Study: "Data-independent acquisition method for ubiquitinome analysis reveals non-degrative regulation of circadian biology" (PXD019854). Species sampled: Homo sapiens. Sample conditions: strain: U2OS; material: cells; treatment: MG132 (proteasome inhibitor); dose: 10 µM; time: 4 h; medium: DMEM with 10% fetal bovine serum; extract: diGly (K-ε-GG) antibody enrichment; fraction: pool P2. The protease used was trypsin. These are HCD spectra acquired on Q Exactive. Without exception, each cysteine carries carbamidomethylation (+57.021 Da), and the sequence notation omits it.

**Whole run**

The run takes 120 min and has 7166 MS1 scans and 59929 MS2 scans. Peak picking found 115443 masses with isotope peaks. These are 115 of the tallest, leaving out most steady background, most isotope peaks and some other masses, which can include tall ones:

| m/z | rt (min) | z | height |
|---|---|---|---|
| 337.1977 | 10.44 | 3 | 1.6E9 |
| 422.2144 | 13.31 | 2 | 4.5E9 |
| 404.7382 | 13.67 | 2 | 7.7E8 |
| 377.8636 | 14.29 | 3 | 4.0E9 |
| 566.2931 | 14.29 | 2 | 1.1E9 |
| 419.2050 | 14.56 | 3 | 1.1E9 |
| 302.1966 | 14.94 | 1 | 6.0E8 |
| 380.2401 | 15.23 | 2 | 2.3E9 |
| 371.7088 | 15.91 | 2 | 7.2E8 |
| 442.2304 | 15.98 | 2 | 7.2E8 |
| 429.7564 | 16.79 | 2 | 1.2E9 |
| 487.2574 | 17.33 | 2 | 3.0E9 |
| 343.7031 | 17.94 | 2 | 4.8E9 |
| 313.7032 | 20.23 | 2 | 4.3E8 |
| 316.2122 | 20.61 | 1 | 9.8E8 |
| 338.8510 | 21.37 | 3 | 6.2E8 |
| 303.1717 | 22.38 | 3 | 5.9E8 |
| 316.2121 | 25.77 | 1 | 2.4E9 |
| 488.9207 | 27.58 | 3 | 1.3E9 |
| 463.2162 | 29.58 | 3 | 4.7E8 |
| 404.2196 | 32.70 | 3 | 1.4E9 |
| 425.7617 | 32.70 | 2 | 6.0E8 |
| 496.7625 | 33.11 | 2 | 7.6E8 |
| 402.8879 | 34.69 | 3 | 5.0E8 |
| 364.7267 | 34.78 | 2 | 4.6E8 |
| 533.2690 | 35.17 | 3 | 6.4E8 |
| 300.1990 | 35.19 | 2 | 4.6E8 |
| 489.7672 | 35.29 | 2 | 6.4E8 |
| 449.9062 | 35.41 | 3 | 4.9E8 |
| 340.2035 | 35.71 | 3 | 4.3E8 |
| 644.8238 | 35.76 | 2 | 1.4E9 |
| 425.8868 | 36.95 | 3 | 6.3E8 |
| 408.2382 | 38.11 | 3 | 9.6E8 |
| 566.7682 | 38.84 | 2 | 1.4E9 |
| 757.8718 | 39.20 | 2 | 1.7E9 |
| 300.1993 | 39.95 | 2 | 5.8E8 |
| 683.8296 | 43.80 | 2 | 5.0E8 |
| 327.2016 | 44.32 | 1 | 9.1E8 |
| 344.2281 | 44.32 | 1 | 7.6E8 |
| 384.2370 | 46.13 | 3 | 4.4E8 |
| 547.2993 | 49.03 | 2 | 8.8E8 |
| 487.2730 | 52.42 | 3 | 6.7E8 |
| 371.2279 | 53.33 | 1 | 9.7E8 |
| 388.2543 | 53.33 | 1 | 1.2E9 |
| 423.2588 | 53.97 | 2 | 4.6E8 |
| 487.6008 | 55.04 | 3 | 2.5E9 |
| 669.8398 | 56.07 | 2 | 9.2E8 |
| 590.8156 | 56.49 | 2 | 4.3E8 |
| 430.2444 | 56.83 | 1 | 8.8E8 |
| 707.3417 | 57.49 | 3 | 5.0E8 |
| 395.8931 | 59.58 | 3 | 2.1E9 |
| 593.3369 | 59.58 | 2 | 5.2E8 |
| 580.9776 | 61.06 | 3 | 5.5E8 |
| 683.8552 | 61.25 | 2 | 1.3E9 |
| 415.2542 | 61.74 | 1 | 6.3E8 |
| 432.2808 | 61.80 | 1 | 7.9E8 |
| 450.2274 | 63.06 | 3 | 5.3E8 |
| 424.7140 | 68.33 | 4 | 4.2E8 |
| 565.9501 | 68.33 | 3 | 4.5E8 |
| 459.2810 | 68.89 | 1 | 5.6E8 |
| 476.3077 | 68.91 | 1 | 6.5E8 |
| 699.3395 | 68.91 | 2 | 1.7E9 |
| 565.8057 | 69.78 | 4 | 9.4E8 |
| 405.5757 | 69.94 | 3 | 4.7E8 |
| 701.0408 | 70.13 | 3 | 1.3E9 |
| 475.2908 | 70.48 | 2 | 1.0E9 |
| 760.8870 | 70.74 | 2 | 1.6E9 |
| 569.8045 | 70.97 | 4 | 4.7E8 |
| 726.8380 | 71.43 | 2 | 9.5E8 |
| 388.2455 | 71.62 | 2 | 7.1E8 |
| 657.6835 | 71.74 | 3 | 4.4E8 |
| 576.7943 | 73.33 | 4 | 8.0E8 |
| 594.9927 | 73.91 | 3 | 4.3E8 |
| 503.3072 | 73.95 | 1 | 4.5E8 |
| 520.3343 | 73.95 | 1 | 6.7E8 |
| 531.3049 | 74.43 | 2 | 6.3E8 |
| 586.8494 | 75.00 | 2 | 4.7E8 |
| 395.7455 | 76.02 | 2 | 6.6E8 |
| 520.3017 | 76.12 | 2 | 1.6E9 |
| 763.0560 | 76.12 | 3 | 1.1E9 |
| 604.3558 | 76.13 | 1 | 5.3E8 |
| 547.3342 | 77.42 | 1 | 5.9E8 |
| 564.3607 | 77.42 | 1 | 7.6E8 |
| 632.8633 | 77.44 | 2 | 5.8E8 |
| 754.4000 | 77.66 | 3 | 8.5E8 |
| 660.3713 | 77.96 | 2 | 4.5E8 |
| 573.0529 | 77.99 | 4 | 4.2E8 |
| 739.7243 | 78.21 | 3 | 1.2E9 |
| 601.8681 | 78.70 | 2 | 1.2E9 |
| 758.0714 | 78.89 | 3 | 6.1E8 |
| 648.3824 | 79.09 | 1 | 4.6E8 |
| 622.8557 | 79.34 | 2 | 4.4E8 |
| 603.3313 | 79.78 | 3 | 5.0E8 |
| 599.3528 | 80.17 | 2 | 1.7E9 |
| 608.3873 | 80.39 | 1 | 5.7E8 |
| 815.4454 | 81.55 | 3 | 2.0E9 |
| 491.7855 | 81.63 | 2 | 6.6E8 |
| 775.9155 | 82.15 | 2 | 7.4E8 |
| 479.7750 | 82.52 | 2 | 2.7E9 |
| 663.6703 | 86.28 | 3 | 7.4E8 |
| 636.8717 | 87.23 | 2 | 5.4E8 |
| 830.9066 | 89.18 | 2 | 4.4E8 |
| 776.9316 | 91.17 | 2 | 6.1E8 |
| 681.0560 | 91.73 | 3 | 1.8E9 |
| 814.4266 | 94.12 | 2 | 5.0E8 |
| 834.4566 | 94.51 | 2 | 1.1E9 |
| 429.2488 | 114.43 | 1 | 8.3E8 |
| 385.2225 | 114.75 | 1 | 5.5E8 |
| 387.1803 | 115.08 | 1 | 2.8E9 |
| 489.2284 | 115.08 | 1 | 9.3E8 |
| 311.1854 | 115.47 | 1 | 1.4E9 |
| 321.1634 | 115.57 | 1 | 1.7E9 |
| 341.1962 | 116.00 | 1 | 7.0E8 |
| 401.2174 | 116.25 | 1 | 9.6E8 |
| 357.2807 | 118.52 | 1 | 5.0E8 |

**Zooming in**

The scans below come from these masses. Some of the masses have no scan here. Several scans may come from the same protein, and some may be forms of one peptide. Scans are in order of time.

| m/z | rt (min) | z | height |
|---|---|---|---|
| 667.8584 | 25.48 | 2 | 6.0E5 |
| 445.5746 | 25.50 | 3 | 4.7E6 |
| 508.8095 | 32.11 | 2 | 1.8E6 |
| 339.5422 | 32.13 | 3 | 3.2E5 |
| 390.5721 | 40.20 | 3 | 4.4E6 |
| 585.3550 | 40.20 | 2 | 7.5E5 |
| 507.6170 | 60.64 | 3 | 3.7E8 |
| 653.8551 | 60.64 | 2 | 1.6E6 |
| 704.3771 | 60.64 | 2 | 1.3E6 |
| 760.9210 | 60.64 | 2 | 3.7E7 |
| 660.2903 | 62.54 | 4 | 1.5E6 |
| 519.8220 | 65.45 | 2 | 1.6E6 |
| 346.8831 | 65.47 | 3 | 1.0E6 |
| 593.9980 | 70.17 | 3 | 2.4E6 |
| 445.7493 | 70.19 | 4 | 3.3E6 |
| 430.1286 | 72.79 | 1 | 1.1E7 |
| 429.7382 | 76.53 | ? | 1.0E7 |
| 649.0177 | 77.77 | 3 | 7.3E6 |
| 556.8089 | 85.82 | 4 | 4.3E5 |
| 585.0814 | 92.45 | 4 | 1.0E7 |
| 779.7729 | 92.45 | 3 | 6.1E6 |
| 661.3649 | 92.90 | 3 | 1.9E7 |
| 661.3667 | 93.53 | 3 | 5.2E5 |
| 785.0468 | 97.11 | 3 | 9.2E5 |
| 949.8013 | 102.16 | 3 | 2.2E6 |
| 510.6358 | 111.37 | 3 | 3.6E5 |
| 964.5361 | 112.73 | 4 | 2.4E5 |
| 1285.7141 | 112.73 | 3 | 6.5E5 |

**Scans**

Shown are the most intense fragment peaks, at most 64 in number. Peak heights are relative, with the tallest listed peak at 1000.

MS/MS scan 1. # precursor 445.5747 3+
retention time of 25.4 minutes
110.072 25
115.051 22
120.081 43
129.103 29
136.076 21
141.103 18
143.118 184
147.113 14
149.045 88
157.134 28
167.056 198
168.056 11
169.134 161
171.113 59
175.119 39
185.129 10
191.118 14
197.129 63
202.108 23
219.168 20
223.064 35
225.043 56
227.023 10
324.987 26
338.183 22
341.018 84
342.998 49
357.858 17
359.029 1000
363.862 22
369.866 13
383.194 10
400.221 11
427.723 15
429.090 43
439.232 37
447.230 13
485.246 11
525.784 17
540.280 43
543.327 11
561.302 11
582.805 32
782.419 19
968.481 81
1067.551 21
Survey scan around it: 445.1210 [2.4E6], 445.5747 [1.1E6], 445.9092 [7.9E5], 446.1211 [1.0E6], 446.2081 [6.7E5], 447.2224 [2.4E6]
Identified fragments: 175.119 is y1 +R | 338.183 is y2 +Y | 439.232 is y3 +T | 540.280 is y4 +T | 782.419 is y5 +K[+114.0429] | 968.481 is y7 +GE | 1067.551 is y8 +V | 582.805 is y9^2 +P | 171.113 is b2 +AV | 447.230 is y6-H2O^2 | 143.118 is a2 | 383.194 is internal-PVGE | 136.076 is immonium Y
Candidate peptides: {"AVPVGEK[+114.0429]TTYR": "confident, 99%"}

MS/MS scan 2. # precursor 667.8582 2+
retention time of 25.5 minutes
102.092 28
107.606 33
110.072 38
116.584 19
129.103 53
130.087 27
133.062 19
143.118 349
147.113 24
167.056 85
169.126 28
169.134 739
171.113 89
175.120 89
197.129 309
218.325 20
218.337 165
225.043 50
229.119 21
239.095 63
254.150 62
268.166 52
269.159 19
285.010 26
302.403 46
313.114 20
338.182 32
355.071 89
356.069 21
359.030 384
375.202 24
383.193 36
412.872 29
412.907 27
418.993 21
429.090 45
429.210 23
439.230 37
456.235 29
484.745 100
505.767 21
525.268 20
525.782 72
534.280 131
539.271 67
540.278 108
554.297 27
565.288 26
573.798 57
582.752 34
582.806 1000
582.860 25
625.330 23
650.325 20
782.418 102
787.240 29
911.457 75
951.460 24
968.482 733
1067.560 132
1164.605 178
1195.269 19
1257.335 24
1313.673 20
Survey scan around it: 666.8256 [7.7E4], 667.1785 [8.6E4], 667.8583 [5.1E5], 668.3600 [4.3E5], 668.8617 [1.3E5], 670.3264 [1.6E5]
The same neutral mass as scan 1, at another charge and at about the same time. The peaks in common include scan 1's y1, y2, y3, y4, y5, y7, y8 and y9^2.
Identified fragments: 175.120 is y1 +R | 338.182 is y2 +Y | 439.230 is y3 +T | 540.278 is y4 +T | 782.418 is y5 +K[+114.0429] | 911.457 is y6 +E | 456.235 is y6^2 | 968.482 is y7 +G | 484.745 is y7^2 | 1067.560 is y8 +V | 534.280 is y8^2 | 1164.605 is y9 +P | 582.806 is y9^2 | 171.113 is b2 +AV | 268.166 is b3 +P | 951.460 is y7-NH3 | 525.268 is y8-H2O^2 | 573.798 is y9-H2O^2 | 143.118 is a2 | 169.134 is internal-VP-CO | 197.129 is internal-VP | 254.150 is internal-PVG | 383.193 is internal-PVGE | 429.210 is internal-GEK[+114.0429] | 625.330 is internal-PVGEK[+114.0429]
Candidate peptides: {"AVPVGEK[+114.0429]TTYR": "confident, 99%"}

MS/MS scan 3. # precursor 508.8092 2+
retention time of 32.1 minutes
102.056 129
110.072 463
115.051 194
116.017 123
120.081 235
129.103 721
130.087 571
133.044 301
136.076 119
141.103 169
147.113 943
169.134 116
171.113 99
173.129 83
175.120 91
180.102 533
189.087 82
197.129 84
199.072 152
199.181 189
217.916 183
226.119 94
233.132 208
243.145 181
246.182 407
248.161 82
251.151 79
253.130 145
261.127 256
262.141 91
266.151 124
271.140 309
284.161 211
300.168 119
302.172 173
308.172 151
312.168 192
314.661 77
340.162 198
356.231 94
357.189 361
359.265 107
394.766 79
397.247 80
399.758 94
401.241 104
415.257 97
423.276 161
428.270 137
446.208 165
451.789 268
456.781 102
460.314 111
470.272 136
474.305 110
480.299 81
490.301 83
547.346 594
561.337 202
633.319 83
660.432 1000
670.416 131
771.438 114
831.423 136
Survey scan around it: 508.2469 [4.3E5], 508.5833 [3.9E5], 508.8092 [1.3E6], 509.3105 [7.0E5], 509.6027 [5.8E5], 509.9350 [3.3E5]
Identified fragments: 147.113 is y1 +K | 246.182 is y2 +V | 359.265 is y3 +L | 460.314 is y4 +T | 547.346 is y5 +S | 660.432 is y6 +L | 451.789 is y7^2 +K[+114.0429] | 357.189 is b2 +NK[+114.0429] | 470.272 is b3 +L | 771.438 is b6 +STL | 129.103 is y1-H2O | 130.087 is y1-NH3 | 340.162 is b2-NH3 | 284.161 is internal-LST-H2O | 302.172 is internal-LST | 401.241 is internal-STLV | 415.257 is internal-LSTL
Candidate peptides: {"NK[+114.0429]LSTLVK": "confident, 99%"}

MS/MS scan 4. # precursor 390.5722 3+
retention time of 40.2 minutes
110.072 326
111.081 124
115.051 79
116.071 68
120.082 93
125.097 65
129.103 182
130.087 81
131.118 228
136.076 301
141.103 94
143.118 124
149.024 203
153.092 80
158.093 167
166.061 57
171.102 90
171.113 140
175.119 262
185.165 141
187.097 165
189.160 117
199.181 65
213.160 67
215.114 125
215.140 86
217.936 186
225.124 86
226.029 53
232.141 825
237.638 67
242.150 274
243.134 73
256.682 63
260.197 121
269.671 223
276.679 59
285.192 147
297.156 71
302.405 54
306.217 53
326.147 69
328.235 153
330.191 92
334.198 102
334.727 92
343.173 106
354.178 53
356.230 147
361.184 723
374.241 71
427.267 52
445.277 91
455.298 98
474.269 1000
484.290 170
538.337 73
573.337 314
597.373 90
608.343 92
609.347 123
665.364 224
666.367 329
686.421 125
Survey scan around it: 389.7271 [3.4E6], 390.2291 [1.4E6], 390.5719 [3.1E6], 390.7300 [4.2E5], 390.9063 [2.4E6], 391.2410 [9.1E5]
Identified fragments: 175.119 is y1 +R | 232.141 is y2 +G | 361.184 is y3 +E | 474.269 is y4 +L | 237.638 is y4^2 | 573.337 is y5 +V | 686.421 is y6 +L | 242.150 is b2 +IQ | 484.290 is b3 +K[+114.0429] | 597.373 is b4 +L | 158.093 is y1-NH3 | 215.114 is y2-NH3 | 343.173 is y3-H2O | 225.124 is b2-NH3 | 185.165 is internal-LV-CO | 213.160 is internal-LV | 215.140 is internal-LE-CO | 243.134 is internal-LE | 328.235 is internal-K[+114.0429]L-CO | 356.230 is internal-K[+114.0429]L | 455.298 is internal-K[+114.0429]LV
Candidate peptides: {"IQK[+114.0429]LVLEGR": "confident, 99%"}

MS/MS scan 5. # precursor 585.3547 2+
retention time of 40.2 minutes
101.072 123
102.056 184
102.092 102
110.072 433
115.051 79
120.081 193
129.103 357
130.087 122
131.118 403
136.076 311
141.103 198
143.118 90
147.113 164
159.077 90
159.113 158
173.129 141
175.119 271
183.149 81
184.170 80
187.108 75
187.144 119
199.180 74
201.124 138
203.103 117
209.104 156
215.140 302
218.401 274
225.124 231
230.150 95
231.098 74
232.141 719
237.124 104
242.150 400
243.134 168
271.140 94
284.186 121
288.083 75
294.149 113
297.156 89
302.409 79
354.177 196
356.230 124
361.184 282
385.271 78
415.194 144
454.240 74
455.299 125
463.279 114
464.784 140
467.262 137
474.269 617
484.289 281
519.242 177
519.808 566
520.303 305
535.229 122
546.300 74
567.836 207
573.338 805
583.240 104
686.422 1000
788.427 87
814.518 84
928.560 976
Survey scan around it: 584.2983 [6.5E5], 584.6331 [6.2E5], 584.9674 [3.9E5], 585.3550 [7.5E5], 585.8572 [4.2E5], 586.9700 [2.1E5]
Same neutral mass as scan 4, in a different charge state and at about the same time. Shared peaks include that scan's b2, b3, y1, y2, y3, y4, y5 and y6.
Identified fragments: 175.119 is y1 +R | 232.141 is y2 +G | 361.184 is y3 +E | 474.269 is y4 +L | 573.338 is y5 +V | 686.422 is y6 +L | 928.560 is y7 +K[+114.0429] | 464.784 is y7^2 | 242.150 is b2 +IQ | 484.289 is b3 +K[+114.0429] | 519.808 is y8-H2O^2 | 520.303 is y8-NH3^2 | 225.124 is b2-NH3 | 467.262 is b3-NH3 | 215.140 is internal-LE-CO | 243.134 is internal-LE | 356.230 is internal-K[+114.0429]L | 455.299 is internal-K[+114.0429]LV | 101.072 is immonium Q | 102.056 is immonium E
Candidate peptides: {"IQK[+114.0429]LVLEGR": "confident, 99%"}

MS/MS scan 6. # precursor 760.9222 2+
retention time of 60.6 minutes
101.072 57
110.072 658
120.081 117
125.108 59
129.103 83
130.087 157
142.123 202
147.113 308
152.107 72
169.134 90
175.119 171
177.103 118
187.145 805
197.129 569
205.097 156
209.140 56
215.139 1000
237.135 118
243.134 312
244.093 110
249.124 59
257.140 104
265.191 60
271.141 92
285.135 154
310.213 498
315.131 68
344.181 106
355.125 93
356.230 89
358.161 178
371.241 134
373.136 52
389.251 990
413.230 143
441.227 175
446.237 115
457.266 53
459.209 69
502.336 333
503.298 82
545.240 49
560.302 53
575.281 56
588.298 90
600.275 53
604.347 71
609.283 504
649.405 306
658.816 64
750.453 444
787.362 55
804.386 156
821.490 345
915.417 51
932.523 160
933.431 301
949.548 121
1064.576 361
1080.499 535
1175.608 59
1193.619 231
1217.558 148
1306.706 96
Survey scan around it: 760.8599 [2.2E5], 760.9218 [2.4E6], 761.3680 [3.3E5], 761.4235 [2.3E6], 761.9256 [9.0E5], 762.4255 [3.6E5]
Identified fragments: 147.113 is y1 +K | 389.251 is y2 +K[+114.0429] | 502.336 is y3 +I | 649.405 is y4 +F | 750.453 is y5 +T | 821.490 is y6 +A | 949.548 is y7 +Q | 1064.576 is y8 +D | 1193.619 is y9 +E | 1306.706 is y10 +L | 215.139 is b2 +LT | 457.266 is b4 +LE | 129.103 is y1-H2O | 130.087 is y1-NH3 | 371.241 is y2-H2O | 932.523 is y7-NH3 | 1175.608 is y9-H2O | 197.129 is b2-H2O | 310.213 is b3-H2O | 187.145 is a2 | 243.134 is internal-LE | 244.093 is internal-DQ | 249.124 is internal-TF | 315.131 is internal-DQA | 344.181 is internal-TLE | 355.125 is internal-EDQ-H2O | 356.230 is internal-IK[+114.0429] | 358.161 is internal-LED | 373.136 is internal-EDQ | 459.209 is internal-TLED | 503.298 is internal-FIK[+114.0429] | 604.347 is internal-TFIK[+114.0429] | 101.072 is immonium Q | 120.081 is immonium F
Candidate peptides: {"LTLEDQATFIK[+114.0429]K": "confident, 99%"}

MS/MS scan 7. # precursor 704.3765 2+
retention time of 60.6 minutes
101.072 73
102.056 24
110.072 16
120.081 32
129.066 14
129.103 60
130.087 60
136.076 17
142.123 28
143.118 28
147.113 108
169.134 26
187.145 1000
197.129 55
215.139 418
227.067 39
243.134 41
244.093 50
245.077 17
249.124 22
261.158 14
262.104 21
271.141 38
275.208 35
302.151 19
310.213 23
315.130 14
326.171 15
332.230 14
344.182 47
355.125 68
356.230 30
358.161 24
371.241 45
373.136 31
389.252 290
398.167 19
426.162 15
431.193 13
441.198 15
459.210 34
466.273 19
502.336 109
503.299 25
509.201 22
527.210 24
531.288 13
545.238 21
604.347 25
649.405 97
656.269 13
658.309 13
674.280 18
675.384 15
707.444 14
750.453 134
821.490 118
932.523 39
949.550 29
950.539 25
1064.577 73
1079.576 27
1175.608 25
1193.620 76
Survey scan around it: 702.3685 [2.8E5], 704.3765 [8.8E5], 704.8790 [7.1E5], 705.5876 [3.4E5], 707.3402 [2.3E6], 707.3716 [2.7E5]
Relative to scan 6, the neutral mass is about 113.09 Da lighter. The two peak together, so the shorter may have broken off the longer in the ion source. Recurring here: scan 6's y2, y3, y4, y5, y6, y7, y8 and y9. Shifted by that mass: scan 6's b4 to 344.182 (b3 here).
Identified fragments: 147.113 is y1 +K | 389.252 is y2 +K[+114.0429] | 502.336 is y3 +I | 649.405 is y4 +F | 750.453 is y5 +T | 821.490 is y6 +A | 949.550 is y7 +Q | 1064.577 is y8 +D | 1193.620 is y9 +E | 215.139 is b2 +TL | 344.182 is b3 +E | 459.210 is b4 +D | 658.309 is b6 +QA | 129.103 is y1-H2O | 130.087 is y1-NH3 | 371.241 is y2-H2O | 932.523 is y7-NH3 | 466.273 is y7-H2O^2 | 1175.608 is y9-H2O | 197.129 is b2-H2O | 326.171 is b3-H2O | 441.198 is b4-H2O | 187.145 is a2 | 227.067 is internal-ED-H2O | 243.134 is internal-LE | 244.093 is internal-DQ | 245.077 is internal-ED | 249.124 is internal-TF | 315.130 is internal-DQA | 355.125 is internal-EDQ-H2O | 356.230 is internal-IK[+114.0429] | 358.161 is internal-LED | 373.136 is internal-EDQ | 503.299 is internal-FIK[+114.0429] | 604.347 is internal-TFIK[+114.0429] | 101.072 is immonium Q | 102.056 is immonium E | 120.081 is immonium F
Candidate peptides: {"TLEDQATFIK[+114.0429]K": "confident, 99%"}

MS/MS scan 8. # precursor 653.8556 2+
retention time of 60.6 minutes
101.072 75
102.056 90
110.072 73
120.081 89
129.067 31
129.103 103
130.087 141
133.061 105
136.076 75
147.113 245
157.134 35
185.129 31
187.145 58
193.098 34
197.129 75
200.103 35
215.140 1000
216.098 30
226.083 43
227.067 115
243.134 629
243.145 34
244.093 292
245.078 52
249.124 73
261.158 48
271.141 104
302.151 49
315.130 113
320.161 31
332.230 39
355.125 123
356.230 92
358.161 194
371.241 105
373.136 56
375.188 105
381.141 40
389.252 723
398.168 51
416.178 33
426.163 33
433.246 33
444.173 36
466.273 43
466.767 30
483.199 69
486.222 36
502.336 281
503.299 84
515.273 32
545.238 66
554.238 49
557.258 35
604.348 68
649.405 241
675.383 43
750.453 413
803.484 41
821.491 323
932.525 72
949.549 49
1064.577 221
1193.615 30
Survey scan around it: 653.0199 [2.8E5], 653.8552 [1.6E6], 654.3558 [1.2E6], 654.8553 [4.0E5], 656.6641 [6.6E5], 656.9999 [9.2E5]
Against scan 7, the neutral mass is about 101.04 Da lighter. The two peak together, so the shorter may have broken off the longer in the ion source. Recurring here: scan 7's y2, y3, y4, y5, y6, y7, y8 and y9. Moved by the same mass: scan 7's b3 to 243.134 (b2 here), b4 to 358.161 (b3 here), b6 to 557.258 (b5 here).
Identified fragments: 147.113 is y1 +K | 389.252 is y2 +K[+114.0429] | 502.336 is y3 +I | 649.405 is y4 +F | 750.453 is y5 +T | 821.491 is y6 +A | 949.549 is y7 +Q | 1064.577 is y8 +D | 1193.615 is y9 +E | 243.134 is b2 +LE | 358.161 is b3 +D | 486.222 is b4 +Q | 557.258 is b5 +A | 129.103 is y1-H2O | 130.087 is y1-NH3 | 371.241 is y2-H2O | 803.484 is y6-H2O | 932.525 is y7-NH3 | 466.273 is y7-H2O^2 | 466.767 is y7-NH3^2 | 215.140 is a2 | 200.103 is internal-QA | 216.098 is internal-DQ-CO | 227.067 is internal-ED-H2O | 244.093 is internal-DQ | 245.078 is internal-ED | 249.124 is internal-TF | 302.151 is internal-ATF-H2O | 315.130 is internal-DQA | 320.161 is internal-ATF | 355.125 is internal-EDQ-H2O | 356.230 is internal-IK[+114.0429] | 373.136 is internal-EDQ | 416.178 is internal-DQAT | 433.246 is internal-ATFI | 444.173 is internal-EDQA | 503.299 is internal-FIK[+114.0429] | 604.348 is internal-TFIK[+114.0429] | 101.072 is immonium Q | 102.056 is immonium E | 120.081 is immonium F
Candidate peptides: {"LEDQATFIK[+114.0429]K": "confident, 99%"}

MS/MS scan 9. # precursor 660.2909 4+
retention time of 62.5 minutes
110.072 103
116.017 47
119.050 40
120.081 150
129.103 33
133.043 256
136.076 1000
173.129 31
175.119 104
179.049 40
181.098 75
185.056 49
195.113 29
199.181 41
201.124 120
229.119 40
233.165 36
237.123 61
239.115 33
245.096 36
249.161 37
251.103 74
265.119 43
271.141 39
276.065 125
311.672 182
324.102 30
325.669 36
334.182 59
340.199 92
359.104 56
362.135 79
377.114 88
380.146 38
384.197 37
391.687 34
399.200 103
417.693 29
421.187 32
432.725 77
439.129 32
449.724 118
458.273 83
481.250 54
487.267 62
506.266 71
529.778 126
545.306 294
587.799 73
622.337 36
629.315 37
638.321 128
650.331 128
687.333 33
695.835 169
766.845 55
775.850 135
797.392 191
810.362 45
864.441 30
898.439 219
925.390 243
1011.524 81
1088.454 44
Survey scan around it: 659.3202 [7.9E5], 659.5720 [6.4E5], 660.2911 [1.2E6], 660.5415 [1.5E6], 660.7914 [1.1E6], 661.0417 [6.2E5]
Identified fragments: 175.119 is y1 +R | 458.273 is y4 +PSV | 545.306 is y5 +S | 797.392 is y7 +HD | 399.200 is y7^2 | 898.439 is y8 +T | 449.724 is y8^2 | 1011.524 is y9 +L | 506.266 is y9^2 | 587.799 is y10^2 +Y | 638.321 is y11^2 +T | 695.835 is y12^2 +D | 775.850 is y13^2 +C | 340.199 is b2 +PK[+114.0429] | 487.267 is b3 +F | 650.331 is b4 +Y | 325.669 is b4^2 | 810.362 is b5 +C | 925.390 is b6 +D | 1088.454 is b7 +Y | 629.315 is y11-H2O^2 | 766.845 is y13-H2O^2 | 622.337 is a4 | 237.123 is internal-TY-CO | 239.115 is internal-TH | 265.119 is internal-TY | 276.065 is internal-CD | 324.102 is internal-YC | 359.104 is internal-CDT-H2O | 362.135 is internal-DTY-H2O | 377.114 is internal-CDT | 380.146 is internal-DTY | 439.129 is internal-YCD | 110.072 is immonium H | 120.081 is immonium F | 133.043 is immonium C(cam) | 136.076 is immonium Y
Candidate peptides: {"PK[+114.0429]FYCDYCDTYLTHDSPSVR": "confident, 99%"}

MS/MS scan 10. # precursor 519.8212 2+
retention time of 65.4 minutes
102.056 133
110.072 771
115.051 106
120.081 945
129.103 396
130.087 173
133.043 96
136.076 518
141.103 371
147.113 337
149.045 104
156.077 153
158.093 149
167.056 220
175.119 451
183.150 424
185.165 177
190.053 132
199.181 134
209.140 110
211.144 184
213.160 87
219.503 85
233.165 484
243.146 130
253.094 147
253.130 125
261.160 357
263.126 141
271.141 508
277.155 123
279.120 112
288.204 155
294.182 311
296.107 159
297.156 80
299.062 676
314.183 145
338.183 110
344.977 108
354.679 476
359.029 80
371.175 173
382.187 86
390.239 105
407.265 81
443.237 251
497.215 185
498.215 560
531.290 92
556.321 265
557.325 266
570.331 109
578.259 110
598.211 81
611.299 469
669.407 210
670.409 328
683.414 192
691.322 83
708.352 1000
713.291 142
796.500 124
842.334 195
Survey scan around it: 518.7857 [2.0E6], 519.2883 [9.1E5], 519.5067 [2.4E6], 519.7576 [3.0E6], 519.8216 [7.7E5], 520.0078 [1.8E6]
Identified fragments: 147.113 is y1 +K | 294.182 is y2 +F | 407.265 is y3 +I | 570.331 is y4 +Y | 683.414 is y5 +L | 796.500 is y6 +L | 129.103 is y1-H2O | 130.087 is y1-NH3 | 277.155 is y2-NH3 | 390.239 is y3-NH3 | 120.081 is immonium F | 136.076 is immonium Y
Candidate peptides: {"K[+114.0429]LLYIFK": "confident, 99%"}

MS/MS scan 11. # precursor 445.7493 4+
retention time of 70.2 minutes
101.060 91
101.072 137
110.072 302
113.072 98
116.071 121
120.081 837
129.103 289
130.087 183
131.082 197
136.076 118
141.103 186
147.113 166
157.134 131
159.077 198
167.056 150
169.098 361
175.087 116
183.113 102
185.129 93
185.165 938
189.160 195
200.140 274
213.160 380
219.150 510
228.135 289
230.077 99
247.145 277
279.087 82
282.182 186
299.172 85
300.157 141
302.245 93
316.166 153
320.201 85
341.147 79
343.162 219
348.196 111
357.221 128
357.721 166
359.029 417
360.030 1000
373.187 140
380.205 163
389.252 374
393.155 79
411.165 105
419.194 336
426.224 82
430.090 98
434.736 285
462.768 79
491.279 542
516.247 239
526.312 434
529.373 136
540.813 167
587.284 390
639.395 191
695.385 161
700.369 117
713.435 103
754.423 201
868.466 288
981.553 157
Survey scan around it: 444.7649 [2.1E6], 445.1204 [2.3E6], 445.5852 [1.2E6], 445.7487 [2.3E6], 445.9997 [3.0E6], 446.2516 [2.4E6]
Identified fragments: 147.113 is y1 +K | 389.252 is y2 +K[+114.0429] | 526.312 is y3 +H | 639.395 is y4 +I | 320.201 is y4^2 | 754.423 is y5 +D | 868.466 is y6 +N | 434.736 is y6^2 | 981.553 is y7 +L | 491.279 is y7^2 | 540.813 is y8^2 +V | 247.145 is b2 +FV | 419.194 is b4 +GD | 516.247 is b5 +P | 587.284 is b6 +A | 700.369 is b7 +L | 129.103 is y1-H2O | 130.087 is y1-NH3 | 426.224 is y6-NH3^2 | 219.150 is a2 | 141.103 is internal-PA-CO | 157.134 is internal-AL-CO | 169.098 is internal-PA | 185.129 is internal-AL | 185.165 is internal-LV-CO | 200.140 is internal-LN-CO | 213.160 is internal-LV | 228.135 is internal-LN | 230.077 is internal-ND | 282.182 is internal-PAL | 341.147 is internal-GDPA | 343.162 is internal-LND | 380.205 is internal-HK[+114.0429] | 110.072 is immonium H | 120.081 is immonium F
Candidate peptides: {"FVGDPALVLNDIHK[+114.0429]K": "confident, 99%"}

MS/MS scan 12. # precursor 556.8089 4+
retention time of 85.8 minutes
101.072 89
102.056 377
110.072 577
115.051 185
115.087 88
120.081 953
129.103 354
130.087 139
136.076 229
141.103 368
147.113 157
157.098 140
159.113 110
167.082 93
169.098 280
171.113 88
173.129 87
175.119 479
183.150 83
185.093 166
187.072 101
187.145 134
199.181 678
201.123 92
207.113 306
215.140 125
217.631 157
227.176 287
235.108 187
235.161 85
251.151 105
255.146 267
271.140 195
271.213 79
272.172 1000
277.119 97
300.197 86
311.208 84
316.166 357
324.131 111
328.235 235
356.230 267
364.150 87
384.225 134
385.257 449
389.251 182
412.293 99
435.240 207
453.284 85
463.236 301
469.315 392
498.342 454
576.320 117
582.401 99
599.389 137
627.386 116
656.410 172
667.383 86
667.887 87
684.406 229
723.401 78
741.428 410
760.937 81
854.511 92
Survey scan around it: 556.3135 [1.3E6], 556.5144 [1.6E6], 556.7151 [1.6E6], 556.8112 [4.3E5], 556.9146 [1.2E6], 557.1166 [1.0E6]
Identified fragments: 147.113 is y1 +K | 389.251 is y2 +K[+114.0429] | 599.389 is y4 +PL | 300.197 is y4^2 | 656.410 is y5 +G | 667.383 is y11^2 | 169.098 is b2 +PA | 316.166 is b3 +F | 463.236 is b4 +F | 576.320 is b5 +L | 129.103 is y1-H2O | 130.087 is y1-NH3 | 141.103 is a2 | 435.240 is a4 | 324.131 is internal-DAH | 453.284 is internal-PLK[+114.0429] | 101.072 is immonium Q | 102.056 is immonium E | 110.072 is immonium H | 120.081 is immonium F | 667.887 is y11^2+i
Candidate peptides: {"PAFFLESVDAHLQIGPLK[+114.0429]K": "confident, 99%"}

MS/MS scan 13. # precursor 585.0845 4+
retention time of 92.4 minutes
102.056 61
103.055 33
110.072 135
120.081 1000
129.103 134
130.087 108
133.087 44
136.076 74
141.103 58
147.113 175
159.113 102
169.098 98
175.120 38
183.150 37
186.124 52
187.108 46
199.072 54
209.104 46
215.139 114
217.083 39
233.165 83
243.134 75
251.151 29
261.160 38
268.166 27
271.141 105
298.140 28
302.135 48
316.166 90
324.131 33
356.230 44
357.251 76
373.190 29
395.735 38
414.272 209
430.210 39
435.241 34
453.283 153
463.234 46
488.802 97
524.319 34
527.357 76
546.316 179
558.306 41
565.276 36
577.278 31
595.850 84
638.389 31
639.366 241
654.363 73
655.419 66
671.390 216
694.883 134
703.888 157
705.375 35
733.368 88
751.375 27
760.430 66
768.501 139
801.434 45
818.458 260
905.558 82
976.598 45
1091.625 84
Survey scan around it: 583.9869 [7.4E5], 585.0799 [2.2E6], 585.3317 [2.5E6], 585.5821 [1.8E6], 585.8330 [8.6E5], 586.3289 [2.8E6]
Identified fragments: 147.113 is y1 +K | 357.251 is y3 +PL | 414.272 is y4 +G | 527.357 is y5 +I | 655.419 is y6 +Q | 768.501 is y7 +L | 905.558 is y8 +H | 976.598 is y9 +A | 488.802 is y9^2 | 1091.625 is y10 +D | 546.316 is y10^2 | 595.850 is y11^2 +V | 639.366 is y12^2 +S | 703.888 is y13^2 +E | 760.430 is y14^2 +L | 356.230 is b2 +LK[+114.0429] | 453.283 is b3 +P | 524.319 is b4 +A | 671.390 is b5 +F | 818.458 is b6 +F | 129.103 is y1-H2O | 130.087 is y1-NH3 | 638.389 is y6-NH3 | 694.883 is y13-H2O^2 | 654.363 is b5-NH3 | 801.434 is b6-NH3 | 141.103 is internal-PA-CO | 159.113 is internal-SV-CO | 169.098 is internal-PA | 187.108 is internal-SV | 199.072 is internal-ES-H2O | 209.104 is internal-AH | 215.139 is internal-LE-CO | 217.083 is internal-ES | 233.165 is internal-FL-CO | 243.134 is internal-LE | 251.151 is internal-HL | 261.160 is internal-FL | 268.166 is internal-IGP | 302.135 is internal-SVD | 316.166 is internal-PAF | 324.131 is internal-DAH | 463.234 is internal-PAFF | 558.306 is internal-K[+114.0429]PAF | 102.056 is immonium E | 110.072 is immonium H | 120.081 is immonium F
Candidate peptides: {"LK[+114.0429]PAFFLESVDAHLQIGPLK": "fairly confident, 90%"}

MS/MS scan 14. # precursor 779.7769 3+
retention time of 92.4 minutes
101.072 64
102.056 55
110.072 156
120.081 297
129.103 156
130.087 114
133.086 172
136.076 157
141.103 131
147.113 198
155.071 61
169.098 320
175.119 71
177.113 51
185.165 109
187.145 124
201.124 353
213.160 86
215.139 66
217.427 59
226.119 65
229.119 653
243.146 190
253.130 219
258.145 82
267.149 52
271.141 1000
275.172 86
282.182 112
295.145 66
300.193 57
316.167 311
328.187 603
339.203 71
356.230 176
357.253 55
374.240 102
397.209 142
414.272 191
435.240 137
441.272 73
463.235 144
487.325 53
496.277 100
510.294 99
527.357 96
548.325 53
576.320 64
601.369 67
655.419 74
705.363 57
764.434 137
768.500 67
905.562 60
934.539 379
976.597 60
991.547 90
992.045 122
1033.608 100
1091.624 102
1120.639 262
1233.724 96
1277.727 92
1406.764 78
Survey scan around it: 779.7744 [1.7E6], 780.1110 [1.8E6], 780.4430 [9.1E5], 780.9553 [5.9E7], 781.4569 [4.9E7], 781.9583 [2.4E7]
The same neutral mass as scan 13, at another charge and at about the same time. Shared peaks include scan 13's y3, y4, y5, y6, y7, y8, y9 and y10.
Identified fragments: 147.113 is y1 +K | 357.253 is y3 +PL | 414.272 is y4 +G | 527.357 is y5 +I | 655.419 is y6 +Q | 768.500 is y7 +L | 905.562 is y8 +H | 976.597 is y9 +A | 1091.624 is y10 +D | 1277.727 is y12 +SV | 1406.764 is y13 +E | 991.547 is y18^2 | 356.230 is b2 +LK[+114.0429] | 129.103 is y1-H2O | 130.087 is y1-NH3 | 339.203 is b2-NH3 | 316.167 is internal-PAF | 463.235 is internal-PAFF | 576.320 is internal-PAFFL | 705.363 is internal-PAFFLE | 101.072 is immonium Q | 102.056 is immonium E | 110.072 is immonium H | 120.081 is immonium F | 992.045 is y18^2+i
Candidate peptides: {"LK[+114.0429]PAFFLESVDAHLQIGPLK": "fairly confident, 90%"}

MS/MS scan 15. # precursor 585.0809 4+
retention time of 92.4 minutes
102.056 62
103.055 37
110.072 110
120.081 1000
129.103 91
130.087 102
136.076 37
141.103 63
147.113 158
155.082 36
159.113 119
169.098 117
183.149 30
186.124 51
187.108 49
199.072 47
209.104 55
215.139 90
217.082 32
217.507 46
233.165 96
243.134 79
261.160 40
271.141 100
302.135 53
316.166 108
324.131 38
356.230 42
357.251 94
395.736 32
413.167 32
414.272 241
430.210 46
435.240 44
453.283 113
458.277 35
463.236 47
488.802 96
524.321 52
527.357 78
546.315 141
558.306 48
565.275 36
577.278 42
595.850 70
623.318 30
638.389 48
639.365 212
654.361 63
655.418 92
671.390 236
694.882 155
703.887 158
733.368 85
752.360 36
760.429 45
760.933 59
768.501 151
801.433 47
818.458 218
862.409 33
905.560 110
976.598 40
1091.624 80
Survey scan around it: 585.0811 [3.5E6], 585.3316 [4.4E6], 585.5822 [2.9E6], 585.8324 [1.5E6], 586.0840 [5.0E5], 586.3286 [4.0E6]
The same neutral mass as scan 14, at another charge and at about the same time. Recurring here: scan 14's y3, y4, y5, y6, y7, y8, y9 and y10.
Identified fragments: 147.113 is y1 +K | 357.251 is y3 +PL | 414.272 is y4 +G | 527.357 is y5 +I | 655.418 is y6 +Q | 768.501 is y7 +L | 905.560 is y8 +H | 976.598 is y9 +A | 488.802 is y9^2 | 1091.624 is y10 +D | 546.315 is y10^2 | 595.850 is y11^2 +V | 639.365 is y12^2 +S | 703.887 is y13^2 +E | 760.429 is y14^2 +L | 356.230 is b2 +LK[+114.0429] | 453.283 is b3 +P | 524.321 is b4 +A | 671.390 is b5 +F | 818.458 is b6 +F | 129.103 is y1-H2O | 130.087 is y1-NH3 | 638.389 is y6-NH3 | 694.882 is y13-H2O^2 | 654.361 is b5-NH3 | 801.433 is b6-NH3 | 141.103 is internal-PA-CO | 155.082 is internal-GP | 159.113 is internal-SV-CO | 169.098 is internal-PA | 187.108 is internal-SV | 199.072 is internal-ES-H2O | 209.104 is internal-AH | 215.139 is internal-LE-CO | 217.082 is internal-ES | 233.165 is internal-FL-CO | 243.134 is internal-LE | 261.160 is internal-FL | 302.135 is internal-SVD | 316.166 is internal-PAF | 324.131 is internal-DAH | 463.236 is internal-PAFF | 558.306 is internal-K[+114.0429]PAF | 102.056 is immonium E | 110.072 is immonium H | 120.081 is immonium F | 760.933 is y14^2+i
Candidate peptides: {"LK[+114.0429]PAFFLESVDAHLQIGPLK": "confident, 99%"}

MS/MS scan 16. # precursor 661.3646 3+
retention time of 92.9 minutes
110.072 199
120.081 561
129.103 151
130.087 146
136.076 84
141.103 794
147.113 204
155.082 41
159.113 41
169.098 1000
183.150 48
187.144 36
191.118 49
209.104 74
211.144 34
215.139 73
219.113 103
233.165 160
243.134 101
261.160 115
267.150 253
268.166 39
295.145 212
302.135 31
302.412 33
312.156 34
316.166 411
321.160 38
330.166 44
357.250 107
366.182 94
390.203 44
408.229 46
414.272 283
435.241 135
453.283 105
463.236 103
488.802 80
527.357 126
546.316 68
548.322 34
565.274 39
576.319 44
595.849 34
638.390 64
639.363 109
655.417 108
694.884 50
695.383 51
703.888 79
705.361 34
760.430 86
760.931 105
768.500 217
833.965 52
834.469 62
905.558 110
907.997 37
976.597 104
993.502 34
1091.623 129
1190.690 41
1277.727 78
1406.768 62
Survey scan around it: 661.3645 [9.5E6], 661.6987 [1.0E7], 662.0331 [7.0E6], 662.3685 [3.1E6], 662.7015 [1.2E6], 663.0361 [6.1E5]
Relative to scan 12, the neutral mass is about 242.13 Da lighter. Shared peaks include scan 12's b2, b3, b4, b5 and y1. Moved by the same mass, divided by the ion's charge: scan 12's y4 to 357.250 (y3 here), y5 to 414.272 (y4 here), y11^2 to 546.316 (y10^2 here).
Identified fragments: 147.113 is y1 +K | 357.250 is y3 +PL | 414.272 is y4 +G | 527.357 is y5 +I | 655.417 is y6 +Q | 768.500 is y7 +L | 905.558 is y8 +H | 453.283 is y8^2 | 976.597 is y9 +A | 488.802 is y9^2 | 1091.623 is y10 +D | 546.316 is y10^2 | 1190.690 is y11 +V | 595.849 is y11^2 | 1277.727 is y12 +S | 639.363 is y12^2 | 1406.768 is y13 +E | 703.888 is y13^2 | 760.430 is y14^2 +L | 833.965 is y15^2 +F | 169.098 is b2 +PA | 316.166 is b3 +F | 463.236 is b4 +F | 576.319 is b5 +L | 705.361 is b6 +E | 129.103 is y1-H2O | 130.087 is y1-NH3 | 638.390 is y6-NH3 | 694.884 is y13-H2O^2 | 141.103 is a2 | 435.241 is a4 | 548.322 is a5 | 155.082 is internal-GP | 183.150 is internal-PL-CO | 191.118 is internal-AF-CO | 209.104 is internal-AH | 211.144 is internal-PL | 215.139 is internal-LE-CO | 219.113 is internal-AF | 233.165 is internal-FL-CO | 243.134 is internal-LE | 261.160 is internal-FL | 267.150 is internal-FF-CO | 268.166 is internal-IGP | 295.145 is internal-FF | 302.135 is internal-SVD | 312.156 is internal-LES-H2O | 330.166 is internal-LES | 366.182 is internal-AFF | 390.203 is internal-FLE | 408.229 is internal-FFL | 110.072 is immonium H | 120.081 is immonium F | 695.383 is y13-H2O^2+i | 760.931 is y14^2+i | 834.469 is y15^2+i
Candidate peptides: {"PAFFLESVDAHLQIGPLK": "confident, 99%"}

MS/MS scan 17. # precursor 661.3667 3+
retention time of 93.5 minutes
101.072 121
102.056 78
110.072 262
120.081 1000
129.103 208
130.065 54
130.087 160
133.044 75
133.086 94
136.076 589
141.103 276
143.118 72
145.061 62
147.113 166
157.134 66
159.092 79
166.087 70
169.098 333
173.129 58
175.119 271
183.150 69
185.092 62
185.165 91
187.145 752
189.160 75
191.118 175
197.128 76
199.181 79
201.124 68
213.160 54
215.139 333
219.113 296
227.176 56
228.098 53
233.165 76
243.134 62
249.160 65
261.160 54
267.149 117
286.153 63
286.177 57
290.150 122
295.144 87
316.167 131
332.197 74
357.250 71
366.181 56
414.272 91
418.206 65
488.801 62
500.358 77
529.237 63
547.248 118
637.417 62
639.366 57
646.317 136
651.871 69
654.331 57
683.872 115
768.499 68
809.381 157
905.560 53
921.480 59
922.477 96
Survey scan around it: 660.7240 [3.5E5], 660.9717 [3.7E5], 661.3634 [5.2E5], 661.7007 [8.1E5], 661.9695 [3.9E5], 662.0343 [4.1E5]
Same precursor as scan 16. Recurring here: that scan's b3, y1, y3, y4, y7, y8, y9^2 and y12^2.
Identified fragments: 147.113 is y1 +K | 357.250 is y3 +PL | 414.272 is y4 +G | 768.499 is y7 +LQI | 905.560 is y8 +H | 488.801 is y9^2 +A | 639.366 is y12^2 +SVD | 169.098 is b2 +PA | 316.167 is b3 +F | 129.103 is y1-H2O | 130.087 is y1-NH3 | 141.103 is a2 | 366.181 is internal-AFF | 101.072 is immonium Q | 102.056 is immonium E | 110.072 is immonium H | 120.081 is immonium F
Candidate peptides: {"PAFFLESVDAHLQIGPLK": "confident, 99%"}

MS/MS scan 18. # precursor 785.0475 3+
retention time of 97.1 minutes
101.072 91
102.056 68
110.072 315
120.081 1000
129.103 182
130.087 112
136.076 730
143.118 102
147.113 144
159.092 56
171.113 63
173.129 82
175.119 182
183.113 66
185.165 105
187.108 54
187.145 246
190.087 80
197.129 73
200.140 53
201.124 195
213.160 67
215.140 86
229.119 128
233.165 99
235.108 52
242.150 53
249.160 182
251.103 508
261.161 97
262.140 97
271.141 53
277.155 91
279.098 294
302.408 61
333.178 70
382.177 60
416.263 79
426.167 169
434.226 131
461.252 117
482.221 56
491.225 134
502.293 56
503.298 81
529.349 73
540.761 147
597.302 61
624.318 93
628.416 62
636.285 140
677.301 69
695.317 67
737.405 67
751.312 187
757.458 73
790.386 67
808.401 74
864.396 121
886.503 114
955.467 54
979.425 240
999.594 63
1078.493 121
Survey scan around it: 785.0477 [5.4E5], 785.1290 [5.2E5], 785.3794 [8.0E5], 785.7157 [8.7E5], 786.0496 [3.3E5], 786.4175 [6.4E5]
Identified fragments: 147.113 is y1 +K | 262.140 is y2 +D | 333.178 is y3 +A | 434.226 is y4 +T | 636.285 is y6 +SD | 751.312 is y7 +D | 864.396 is y8 +L | 979.425 is y9 +D | 1078.493 is y10 +V | 279.098 is b2 +DY | 426.167 is b3 +F | 129.103 is y1-H2O | 130.087 is y1-NH3 | 251.103 is a2 | 185.165 is internal-IV-CO | 201.124 is internal-DL-CO | 213.160 is internal-IV | 229.119 is internal-DL | 233.165 is internal-FL-CO | 235.108 is internal-AY | 249.160 is internal-YI-CO | 261.161 is internal-FL | 277.155 is internal-YI | 382.177 is internal-FAY | 461.252 is internal-K[+114.0429]FA | 503.298 is internal-FLK[+114.0429] | 624.318 is internal-K[+114.0429]FAY | 120.081 is immonium F | 136.076 is immonium Y
Candidate peptides: {"DYFLK[+114.0429]FAYIVDLDSDTADK": "confident, 99%"}
Probably mixed in: EEYHTHLAVLYLEEVLLQR/3 at m/z 785.75, with 175.119 is y1 | 416.263 is y3 | 529.349 is y4 | 628.416 is y5 | 757.458 is y6 | 886.503 is y7

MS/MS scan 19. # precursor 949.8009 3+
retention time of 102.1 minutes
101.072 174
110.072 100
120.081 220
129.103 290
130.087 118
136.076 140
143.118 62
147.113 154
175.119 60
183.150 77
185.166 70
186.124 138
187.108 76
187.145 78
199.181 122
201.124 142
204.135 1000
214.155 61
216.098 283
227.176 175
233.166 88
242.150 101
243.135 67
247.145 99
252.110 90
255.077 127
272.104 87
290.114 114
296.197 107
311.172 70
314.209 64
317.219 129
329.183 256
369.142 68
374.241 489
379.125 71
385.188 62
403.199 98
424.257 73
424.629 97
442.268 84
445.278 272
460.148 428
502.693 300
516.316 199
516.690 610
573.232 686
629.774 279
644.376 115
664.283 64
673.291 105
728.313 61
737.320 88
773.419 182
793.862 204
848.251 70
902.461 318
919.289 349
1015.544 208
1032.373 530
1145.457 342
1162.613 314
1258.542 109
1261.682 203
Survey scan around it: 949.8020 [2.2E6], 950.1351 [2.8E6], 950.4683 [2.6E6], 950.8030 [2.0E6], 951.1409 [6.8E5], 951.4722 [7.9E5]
Identified fragments: 147.113 is y1 +K | 204.135 is y2 +G | 317.219 is y3 +I | 374.241 is y4 +G | 445.278 is y5 +A | 516.316 is y6 +A | 644.376 is y7 +Q | 773.419 is y8 +E | 902.461 is y9 +E | 1015.544 is y10 +I | 1162.613 is y11 +F | 1261.682 is y12 +V | 252.110 is b2 +NH | 848.251 is b6 | 424.629 is b6^2 | 919.289 is b7 +A | 460.148 is b7^2 | 1032.373 is b8 +I | 516.690 is b8^2 | 1145.457 is b9 +L | 573.232 is b9^2 | 1258.542 is b10 +L | 629.774 is b10^2 | 673.291 is b11^2 +S | 737.320 is b12^2 +Q | 793.862 is b13^2 +I | 129.103 is y1-H2O | 130.087 is y1-NH3 | 186.124 is y2-H2O | 187.108 is y2-NH3 | 664.283 is b11-H2O^2 | 728.313 is b12-H2O^2 | 199.181 is internal-IL-CO | 201.124 is internal-LS | 214.155 is internal-QI-CO | 216.098 is internal-SQ | 227.176 is internal-IL | 242.150 is internal-QI | 243.135 is internal-IE | 247.145 is internal-VF | 296.197 is internal-LLS-H2O | 311.172 is internal-LSQ-H2O | 314.209 is internal-LLS | 329.183 is internal-LSQ | 442.268 is internal-LLSQ | 101.072 is immonium Q | 110.072 is immonium H | 120.081 is immonium F
Candidate peptides: {"NHECCM[+15.9949]AILLSQIVFIEEQAAGIGK": "confident, 99%"}

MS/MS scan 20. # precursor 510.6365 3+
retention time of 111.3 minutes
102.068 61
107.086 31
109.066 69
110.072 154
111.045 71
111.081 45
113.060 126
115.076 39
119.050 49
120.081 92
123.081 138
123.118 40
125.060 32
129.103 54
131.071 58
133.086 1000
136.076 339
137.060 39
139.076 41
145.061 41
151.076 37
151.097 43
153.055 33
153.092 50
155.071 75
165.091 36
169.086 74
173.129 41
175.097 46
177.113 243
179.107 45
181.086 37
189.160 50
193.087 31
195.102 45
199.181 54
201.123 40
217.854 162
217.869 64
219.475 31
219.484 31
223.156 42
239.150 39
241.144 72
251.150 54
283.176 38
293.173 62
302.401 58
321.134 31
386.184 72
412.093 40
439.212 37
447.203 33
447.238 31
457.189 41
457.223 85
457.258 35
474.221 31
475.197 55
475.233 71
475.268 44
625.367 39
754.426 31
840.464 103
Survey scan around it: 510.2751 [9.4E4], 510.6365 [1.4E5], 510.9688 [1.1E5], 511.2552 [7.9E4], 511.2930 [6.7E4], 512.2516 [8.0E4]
Identified fragments: no assignments
Candidate peptides: unassigned

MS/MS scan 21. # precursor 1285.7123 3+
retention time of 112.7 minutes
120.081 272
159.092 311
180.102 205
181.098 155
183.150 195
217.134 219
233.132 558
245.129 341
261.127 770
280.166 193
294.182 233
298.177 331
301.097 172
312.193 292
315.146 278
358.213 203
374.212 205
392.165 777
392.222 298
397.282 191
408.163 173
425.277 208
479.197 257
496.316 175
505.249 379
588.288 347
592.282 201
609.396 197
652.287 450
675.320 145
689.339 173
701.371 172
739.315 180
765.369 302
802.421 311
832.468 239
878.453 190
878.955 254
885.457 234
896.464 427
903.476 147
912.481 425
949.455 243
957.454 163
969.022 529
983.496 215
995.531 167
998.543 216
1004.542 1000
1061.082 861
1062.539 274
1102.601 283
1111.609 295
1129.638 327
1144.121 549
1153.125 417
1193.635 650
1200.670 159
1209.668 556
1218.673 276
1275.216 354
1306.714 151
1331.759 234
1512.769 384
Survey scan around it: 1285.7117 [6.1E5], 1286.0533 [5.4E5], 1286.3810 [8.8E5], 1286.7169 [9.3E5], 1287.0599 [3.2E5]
Identified fragments: 392.222 is y3 +M[+15.9949]IL | 896.464 is y7 | 983.496 is y8 +S | 1193.635 is y10 +PI | 1306.714 is y11 +L | 315.146 is b2 +WQ | 957.454 is b7 | 1512.769 is b12 | 912.481 is b15^2 +PTL | 969.022 is b16^2 +I | 1004.542 is b17^2 +A | 1061.082 is b18^2 +L | 1111.609 is b19^2 +T | 1218.673 is b21^2 +TL | 1275.216 is b22^2 +L | 1331.759 is b23^2 +L | 374.212 is y3-H2O | 832.468 is y7-CH4SO | 1129.638 is y10-CH4SO | 903.476 is b15-H2O^2 | 995.531 is b17-H2O^2 | 1102.601 is b19-H2O^2 | 1153.125 is b20-H2O^2 | 1209.668 is b21-H2O^2 | 217.134 is internal-PF-CO | 233.132 is internal-M[+15.9949]L-CO | 245.129 is internal-PF | 261.127 is internal-M[+15.9949]L | 280.166 is internal-PIS-H2O | 294.182 is internal-LPT-H2O | 298.177 is internal-PIS | 312.193 is internal-LPT | 358.213 is internal-PFL | 392.165 is internal-PFM[+15.9949] | 408.163 is internal-M[+15.9949]LM[+15.9949] | 425.277 is internal-LPTL | 479.197 is internal-SPFM[+15.9949] | 496.316 is internal-PTLIA | 505.249 is internal-PFM[+15.9949]L | 609.396 is internal-PTLIAL | 652.287 is internal-PFM[+15.9949]LM[+15.9949] | 689.339 is internal-PISPFM[+15.9949] | 765.369 is internal-PFM[+15.9949]LM[+15.9949]I | 120.081 is immonium F | 159.092 is immonium W
Candidate peptides: {"WQFEHTKPTPFLPTLIALTTLLLPISPFM[+15.9949]LM[+15.9949]IL": "fairly confident, 90%"}

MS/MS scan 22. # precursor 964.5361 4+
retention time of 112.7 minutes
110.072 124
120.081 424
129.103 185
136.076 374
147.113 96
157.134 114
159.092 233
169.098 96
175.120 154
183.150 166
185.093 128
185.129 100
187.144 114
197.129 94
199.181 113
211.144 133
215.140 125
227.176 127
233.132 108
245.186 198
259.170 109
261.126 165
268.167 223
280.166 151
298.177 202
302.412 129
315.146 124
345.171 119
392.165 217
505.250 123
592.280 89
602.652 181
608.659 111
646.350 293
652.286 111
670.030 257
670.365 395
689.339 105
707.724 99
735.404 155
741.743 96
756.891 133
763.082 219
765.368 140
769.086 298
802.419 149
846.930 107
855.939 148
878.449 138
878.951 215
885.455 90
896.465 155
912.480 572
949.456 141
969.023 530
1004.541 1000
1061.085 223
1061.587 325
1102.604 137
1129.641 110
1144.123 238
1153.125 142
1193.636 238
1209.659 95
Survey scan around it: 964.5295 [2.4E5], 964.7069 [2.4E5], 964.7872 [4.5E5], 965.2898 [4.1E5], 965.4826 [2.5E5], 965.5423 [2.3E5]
Same neutral mass as scan 21, in a different charge state and at about the same time. The peaks in common include that scan's b2, b15^2, b16^2, b17^2, b18^2, y7 and y10.
Identified fragments: 245.186 is y2 +IL | 896.465 is y7 | 1193.636 is y10 +PIS | 315.146 is b2 +WQ | 756.891 is b12^2 | 855.939 is b14^2 +PT | 912.480 is b15^2 +L | 608.659 is b15^3 | 969.023 is b16^2 +I | 646.350 is b16^3 | 1004.541 is b17^2 +A | 670.030 is b17^3 | 1061.085 is b18^2 +L | 707.724 is b18^3 | 227.176 is y2-H2O | 1129.641 is y10-CH4SO | 846.930 is b14-H2O^2 | 1102.604 is b19-H2O^2 | 1153.125 is b20-H2O^2 | 1209.659 is b21-H2O^2 | 157.134 is internal-IA-CO | 183.150 is internal-LP-CO | 185.093 is internal-SP | 185.129 is internal-IA | 187.144 is internal-TL-CO | 197.129 is internal-TL-H2O | 211.144 is internal-LP | 215.140 is internal-TL | 233.132 is internal-M[+15.9949]L-CO | 261.126 is internal-M[+15.9949]L | 280.166 is internal-PIS-H2O | 298.177 is internal-PIS | 392.165 is internal-PFM[+15.9949] | 505.250 is internal-PFM[+15.9949]L | 652.286 is internal-PFM[+15.9949]LM[+15.9949] | 689.339 is internal-PISPFM[+15.9949] | 765.368 is internal-PFM[+15.9949]LM[+15.9949]I | 110.072 is immonium H | 120.081 is immonium F | 159.092 is immonium W | 670.365 is b17^3+i | 1061.587 is b18^2+i
Candidate peptides: {"WQFEHTKPTPFLPTLIALTTLLLPISPFM[+15.9949]LM[+15.9949]IL": "fairly confident, 90%"}

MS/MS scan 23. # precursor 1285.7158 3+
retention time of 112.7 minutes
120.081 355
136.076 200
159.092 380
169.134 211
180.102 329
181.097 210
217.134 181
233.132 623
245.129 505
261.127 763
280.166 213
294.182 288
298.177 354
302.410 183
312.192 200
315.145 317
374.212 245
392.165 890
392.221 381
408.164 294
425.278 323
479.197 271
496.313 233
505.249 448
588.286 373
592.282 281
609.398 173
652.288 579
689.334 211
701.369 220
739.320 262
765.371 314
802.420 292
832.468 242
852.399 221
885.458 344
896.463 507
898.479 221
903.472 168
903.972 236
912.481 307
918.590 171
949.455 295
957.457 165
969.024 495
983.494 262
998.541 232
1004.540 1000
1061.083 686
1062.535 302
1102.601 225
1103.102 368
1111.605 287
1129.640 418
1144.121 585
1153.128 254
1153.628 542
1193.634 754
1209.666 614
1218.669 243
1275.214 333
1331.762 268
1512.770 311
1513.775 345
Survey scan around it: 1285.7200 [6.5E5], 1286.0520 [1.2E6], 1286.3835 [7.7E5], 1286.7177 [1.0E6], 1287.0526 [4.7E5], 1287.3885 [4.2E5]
Same neutral mass as scan 22, at another charge and at about the same time. Shared peaks include that scan's b2, b15^2, b16^2, b17^2, b18^2, y7 and y10.
Identified fragments: 392.221 is y3 +M[+15.9949]IL | 896.463 is y7 | 983.494 is y8 +S | 1193.634 is y10 +PI | 315.145 is b2 +WQ | 957.457 is b7 | 1512.770 is b12 | 912.481 is b15^2 +PTL | 969.024 is b16^2 +I | 1004.540 is b17^2 +A | 1061.083 is b18^2 +L | 1111.605 is b19^2 +T | 1218.669 is b21^2 +TL | 1275.214 is b22^2 +L | 1331.762 is b23^2 +L | 374.212 is y3-H2O | 832.468 is y7-CH4SO | 1129.640 is y10-CH4SO | 903.472 is b15-H2O^2 | 903.972 is b15-NH3^2 | 1102.601 is b19-H2O^2 | 1103.102 is b19-NH3^2 | 1153.128 is b20-H2O^2 | 1153.628 is b20-NH3^2 | 1209.666 is b21-H2O^2 | 217.134 is internal-PF-CO | 233.132 is internal-M[+15.9949]L-CO | 245.129 is internal-PF | 261.127 is internal-M[+15.9949]L | 280.166 is internal-PIS-H2O | 294.182 is internal-LPT-H2O | 298.177 is internal-PIS | 312.192 is internal-LPT | 392.165 is internal-PFM[+15.9949] | 408.164 is internal-M[+15.9949]LM[+15.9949] | 425.278 is internal-LPTL | 479.197 is internal-SPFM[+15.9949] | 496.313 is internal-PTLIA | 505.249 is internal-PFM[+15.9949]L | 609.398 is internal-PTLIAL | 652.288 is internal-PFM[+15.9949]LM[+15.9949] | 689.334 is internal-PISPFM[+15.9949] | 765.371 is internal-PFM[+15.9949]LM[+15.9949]I | 120.081 is immonium F | 159.092 is immonium W | 1513.775 is b12+i
Candidate peptides: {"WQFEHTKPTPFLPTLIALTTLLLPISPFM[+15.9949]LM[+15.9949]IL": "fairly confident, 90%"}

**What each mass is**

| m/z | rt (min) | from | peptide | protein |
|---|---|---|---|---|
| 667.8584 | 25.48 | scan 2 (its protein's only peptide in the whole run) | AVPVGEK[+114.0429]TTYR | MELTF (rests on one peptide) |
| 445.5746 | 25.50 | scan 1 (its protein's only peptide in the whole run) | AVPVGEK[+114.0429]TTYR | MELTF (rests on one peptide) |
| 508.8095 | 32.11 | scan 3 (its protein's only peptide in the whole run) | NK[+114.0429]LSTLVK | USP43 (rests on one peptide) |
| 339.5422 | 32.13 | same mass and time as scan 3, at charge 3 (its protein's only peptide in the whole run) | NK[+114.0429]LSTLVK | USP43 (rests on one peptide) |
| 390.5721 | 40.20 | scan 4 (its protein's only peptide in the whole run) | IQK[+114.0429]LVLEGR | RANBP10 (rests on one peptide) |
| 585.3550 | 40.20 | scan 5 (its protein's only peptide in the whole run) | IQK[+114.0429]LVLEGR | RANBP10 (rests on one peptide) |
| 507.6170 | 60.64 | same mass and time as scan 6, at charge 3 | LTLEDQATFIK[+114.0429]K | DAG1 |
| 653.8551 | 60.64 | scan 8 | LEDQATFIK[+114.0429]K | DAG1 |
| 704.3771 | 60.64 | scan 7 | TLEDQATFIK[+114.0429]K | DAG1 |
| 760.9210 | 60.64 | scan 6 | LTLEDQATFIK[+114.0429]K | DAG1 |
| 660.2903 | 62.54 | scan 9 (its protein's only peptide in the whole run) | PK[+114.0429]FYCDYCDTYLTHDSPSVR | SNRPC (rests on one peptide) |
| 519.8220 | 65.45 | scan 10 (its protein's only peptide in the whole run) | K[+114.0429]LLYIFK | TNFRSF9 (rests on one peptide) |
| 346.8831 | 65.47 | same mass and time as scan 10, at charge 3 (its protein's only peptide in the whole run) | K[+114.0429]LLYIFK | TNFRSF9 (rests on one peptide) |
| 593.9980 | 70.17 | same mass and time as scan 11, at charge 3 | FVGDPALVLNDIHK[+114.0429]K | DAG1 |
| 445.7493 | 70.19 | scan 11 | FVGDPALVLNDIHK[+114.0429]K | DAG1 |
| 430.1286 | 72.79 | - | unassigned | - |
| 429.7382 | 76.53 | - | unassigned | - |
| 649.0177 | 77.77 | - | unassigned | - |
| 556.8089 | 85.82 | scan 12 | PAFFLESVDAHLQIGPLK[+114.0429]K | TRIM47 |
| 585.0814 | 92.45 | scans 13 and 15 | LK[+114.0429]PAFFLESVDAHLQIGPLK | TRIM47 |
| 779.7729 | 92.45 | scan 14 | LK[+114.0429]PAFFLESVDAHLQIGPLK | TRIM47 |
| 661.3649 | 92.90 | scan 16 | PAFFLESVDAHLQIGPLK | TRIM47 |
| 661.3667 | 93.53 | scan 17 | PAFFLESVDAHLQIGPLK | TRIM47 |
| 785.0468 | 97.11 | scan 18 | DYFLK[+114.0429]FAYIVDLDSDTADK | TRIM47 |
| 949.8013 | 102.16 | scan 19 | NHECCM[+15.9949]AILLSQIVFIEEQAAGIGK | VPS36 |
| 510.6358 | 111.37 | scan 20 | unassigned | - |
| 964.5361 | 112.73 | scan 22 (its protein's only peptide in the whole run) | WQFEHTKPTPFLPTLIALTTLLLPISPFM[+15.9949]LM[+15.9949]IL | MT-ND2 (rests on one peptide) |
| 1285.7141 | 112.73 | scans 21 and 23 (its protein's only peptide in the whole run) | WQFEHTKPTPFLPTLIALTTLLLPISPFM[+15.9949]LM[+15.9949]IL | MT-ND2 (rests on one peptide) |

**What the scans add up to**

- Scans 6, 7, 8 and 11: 4 peptides of Dystroglycan 1 (DAG1, Q14118). These scans cover residues 612-626 and 783-794 of its 895 residues.
- Scans 12, 13, 14, 15, 16, 17 and 18: 4 peptides of E3 ubiquitin-protein ligase TRIM47 (TRIM47, Q96LD4). These scans cover residues 421-439 and 609-629 of its 638 residues.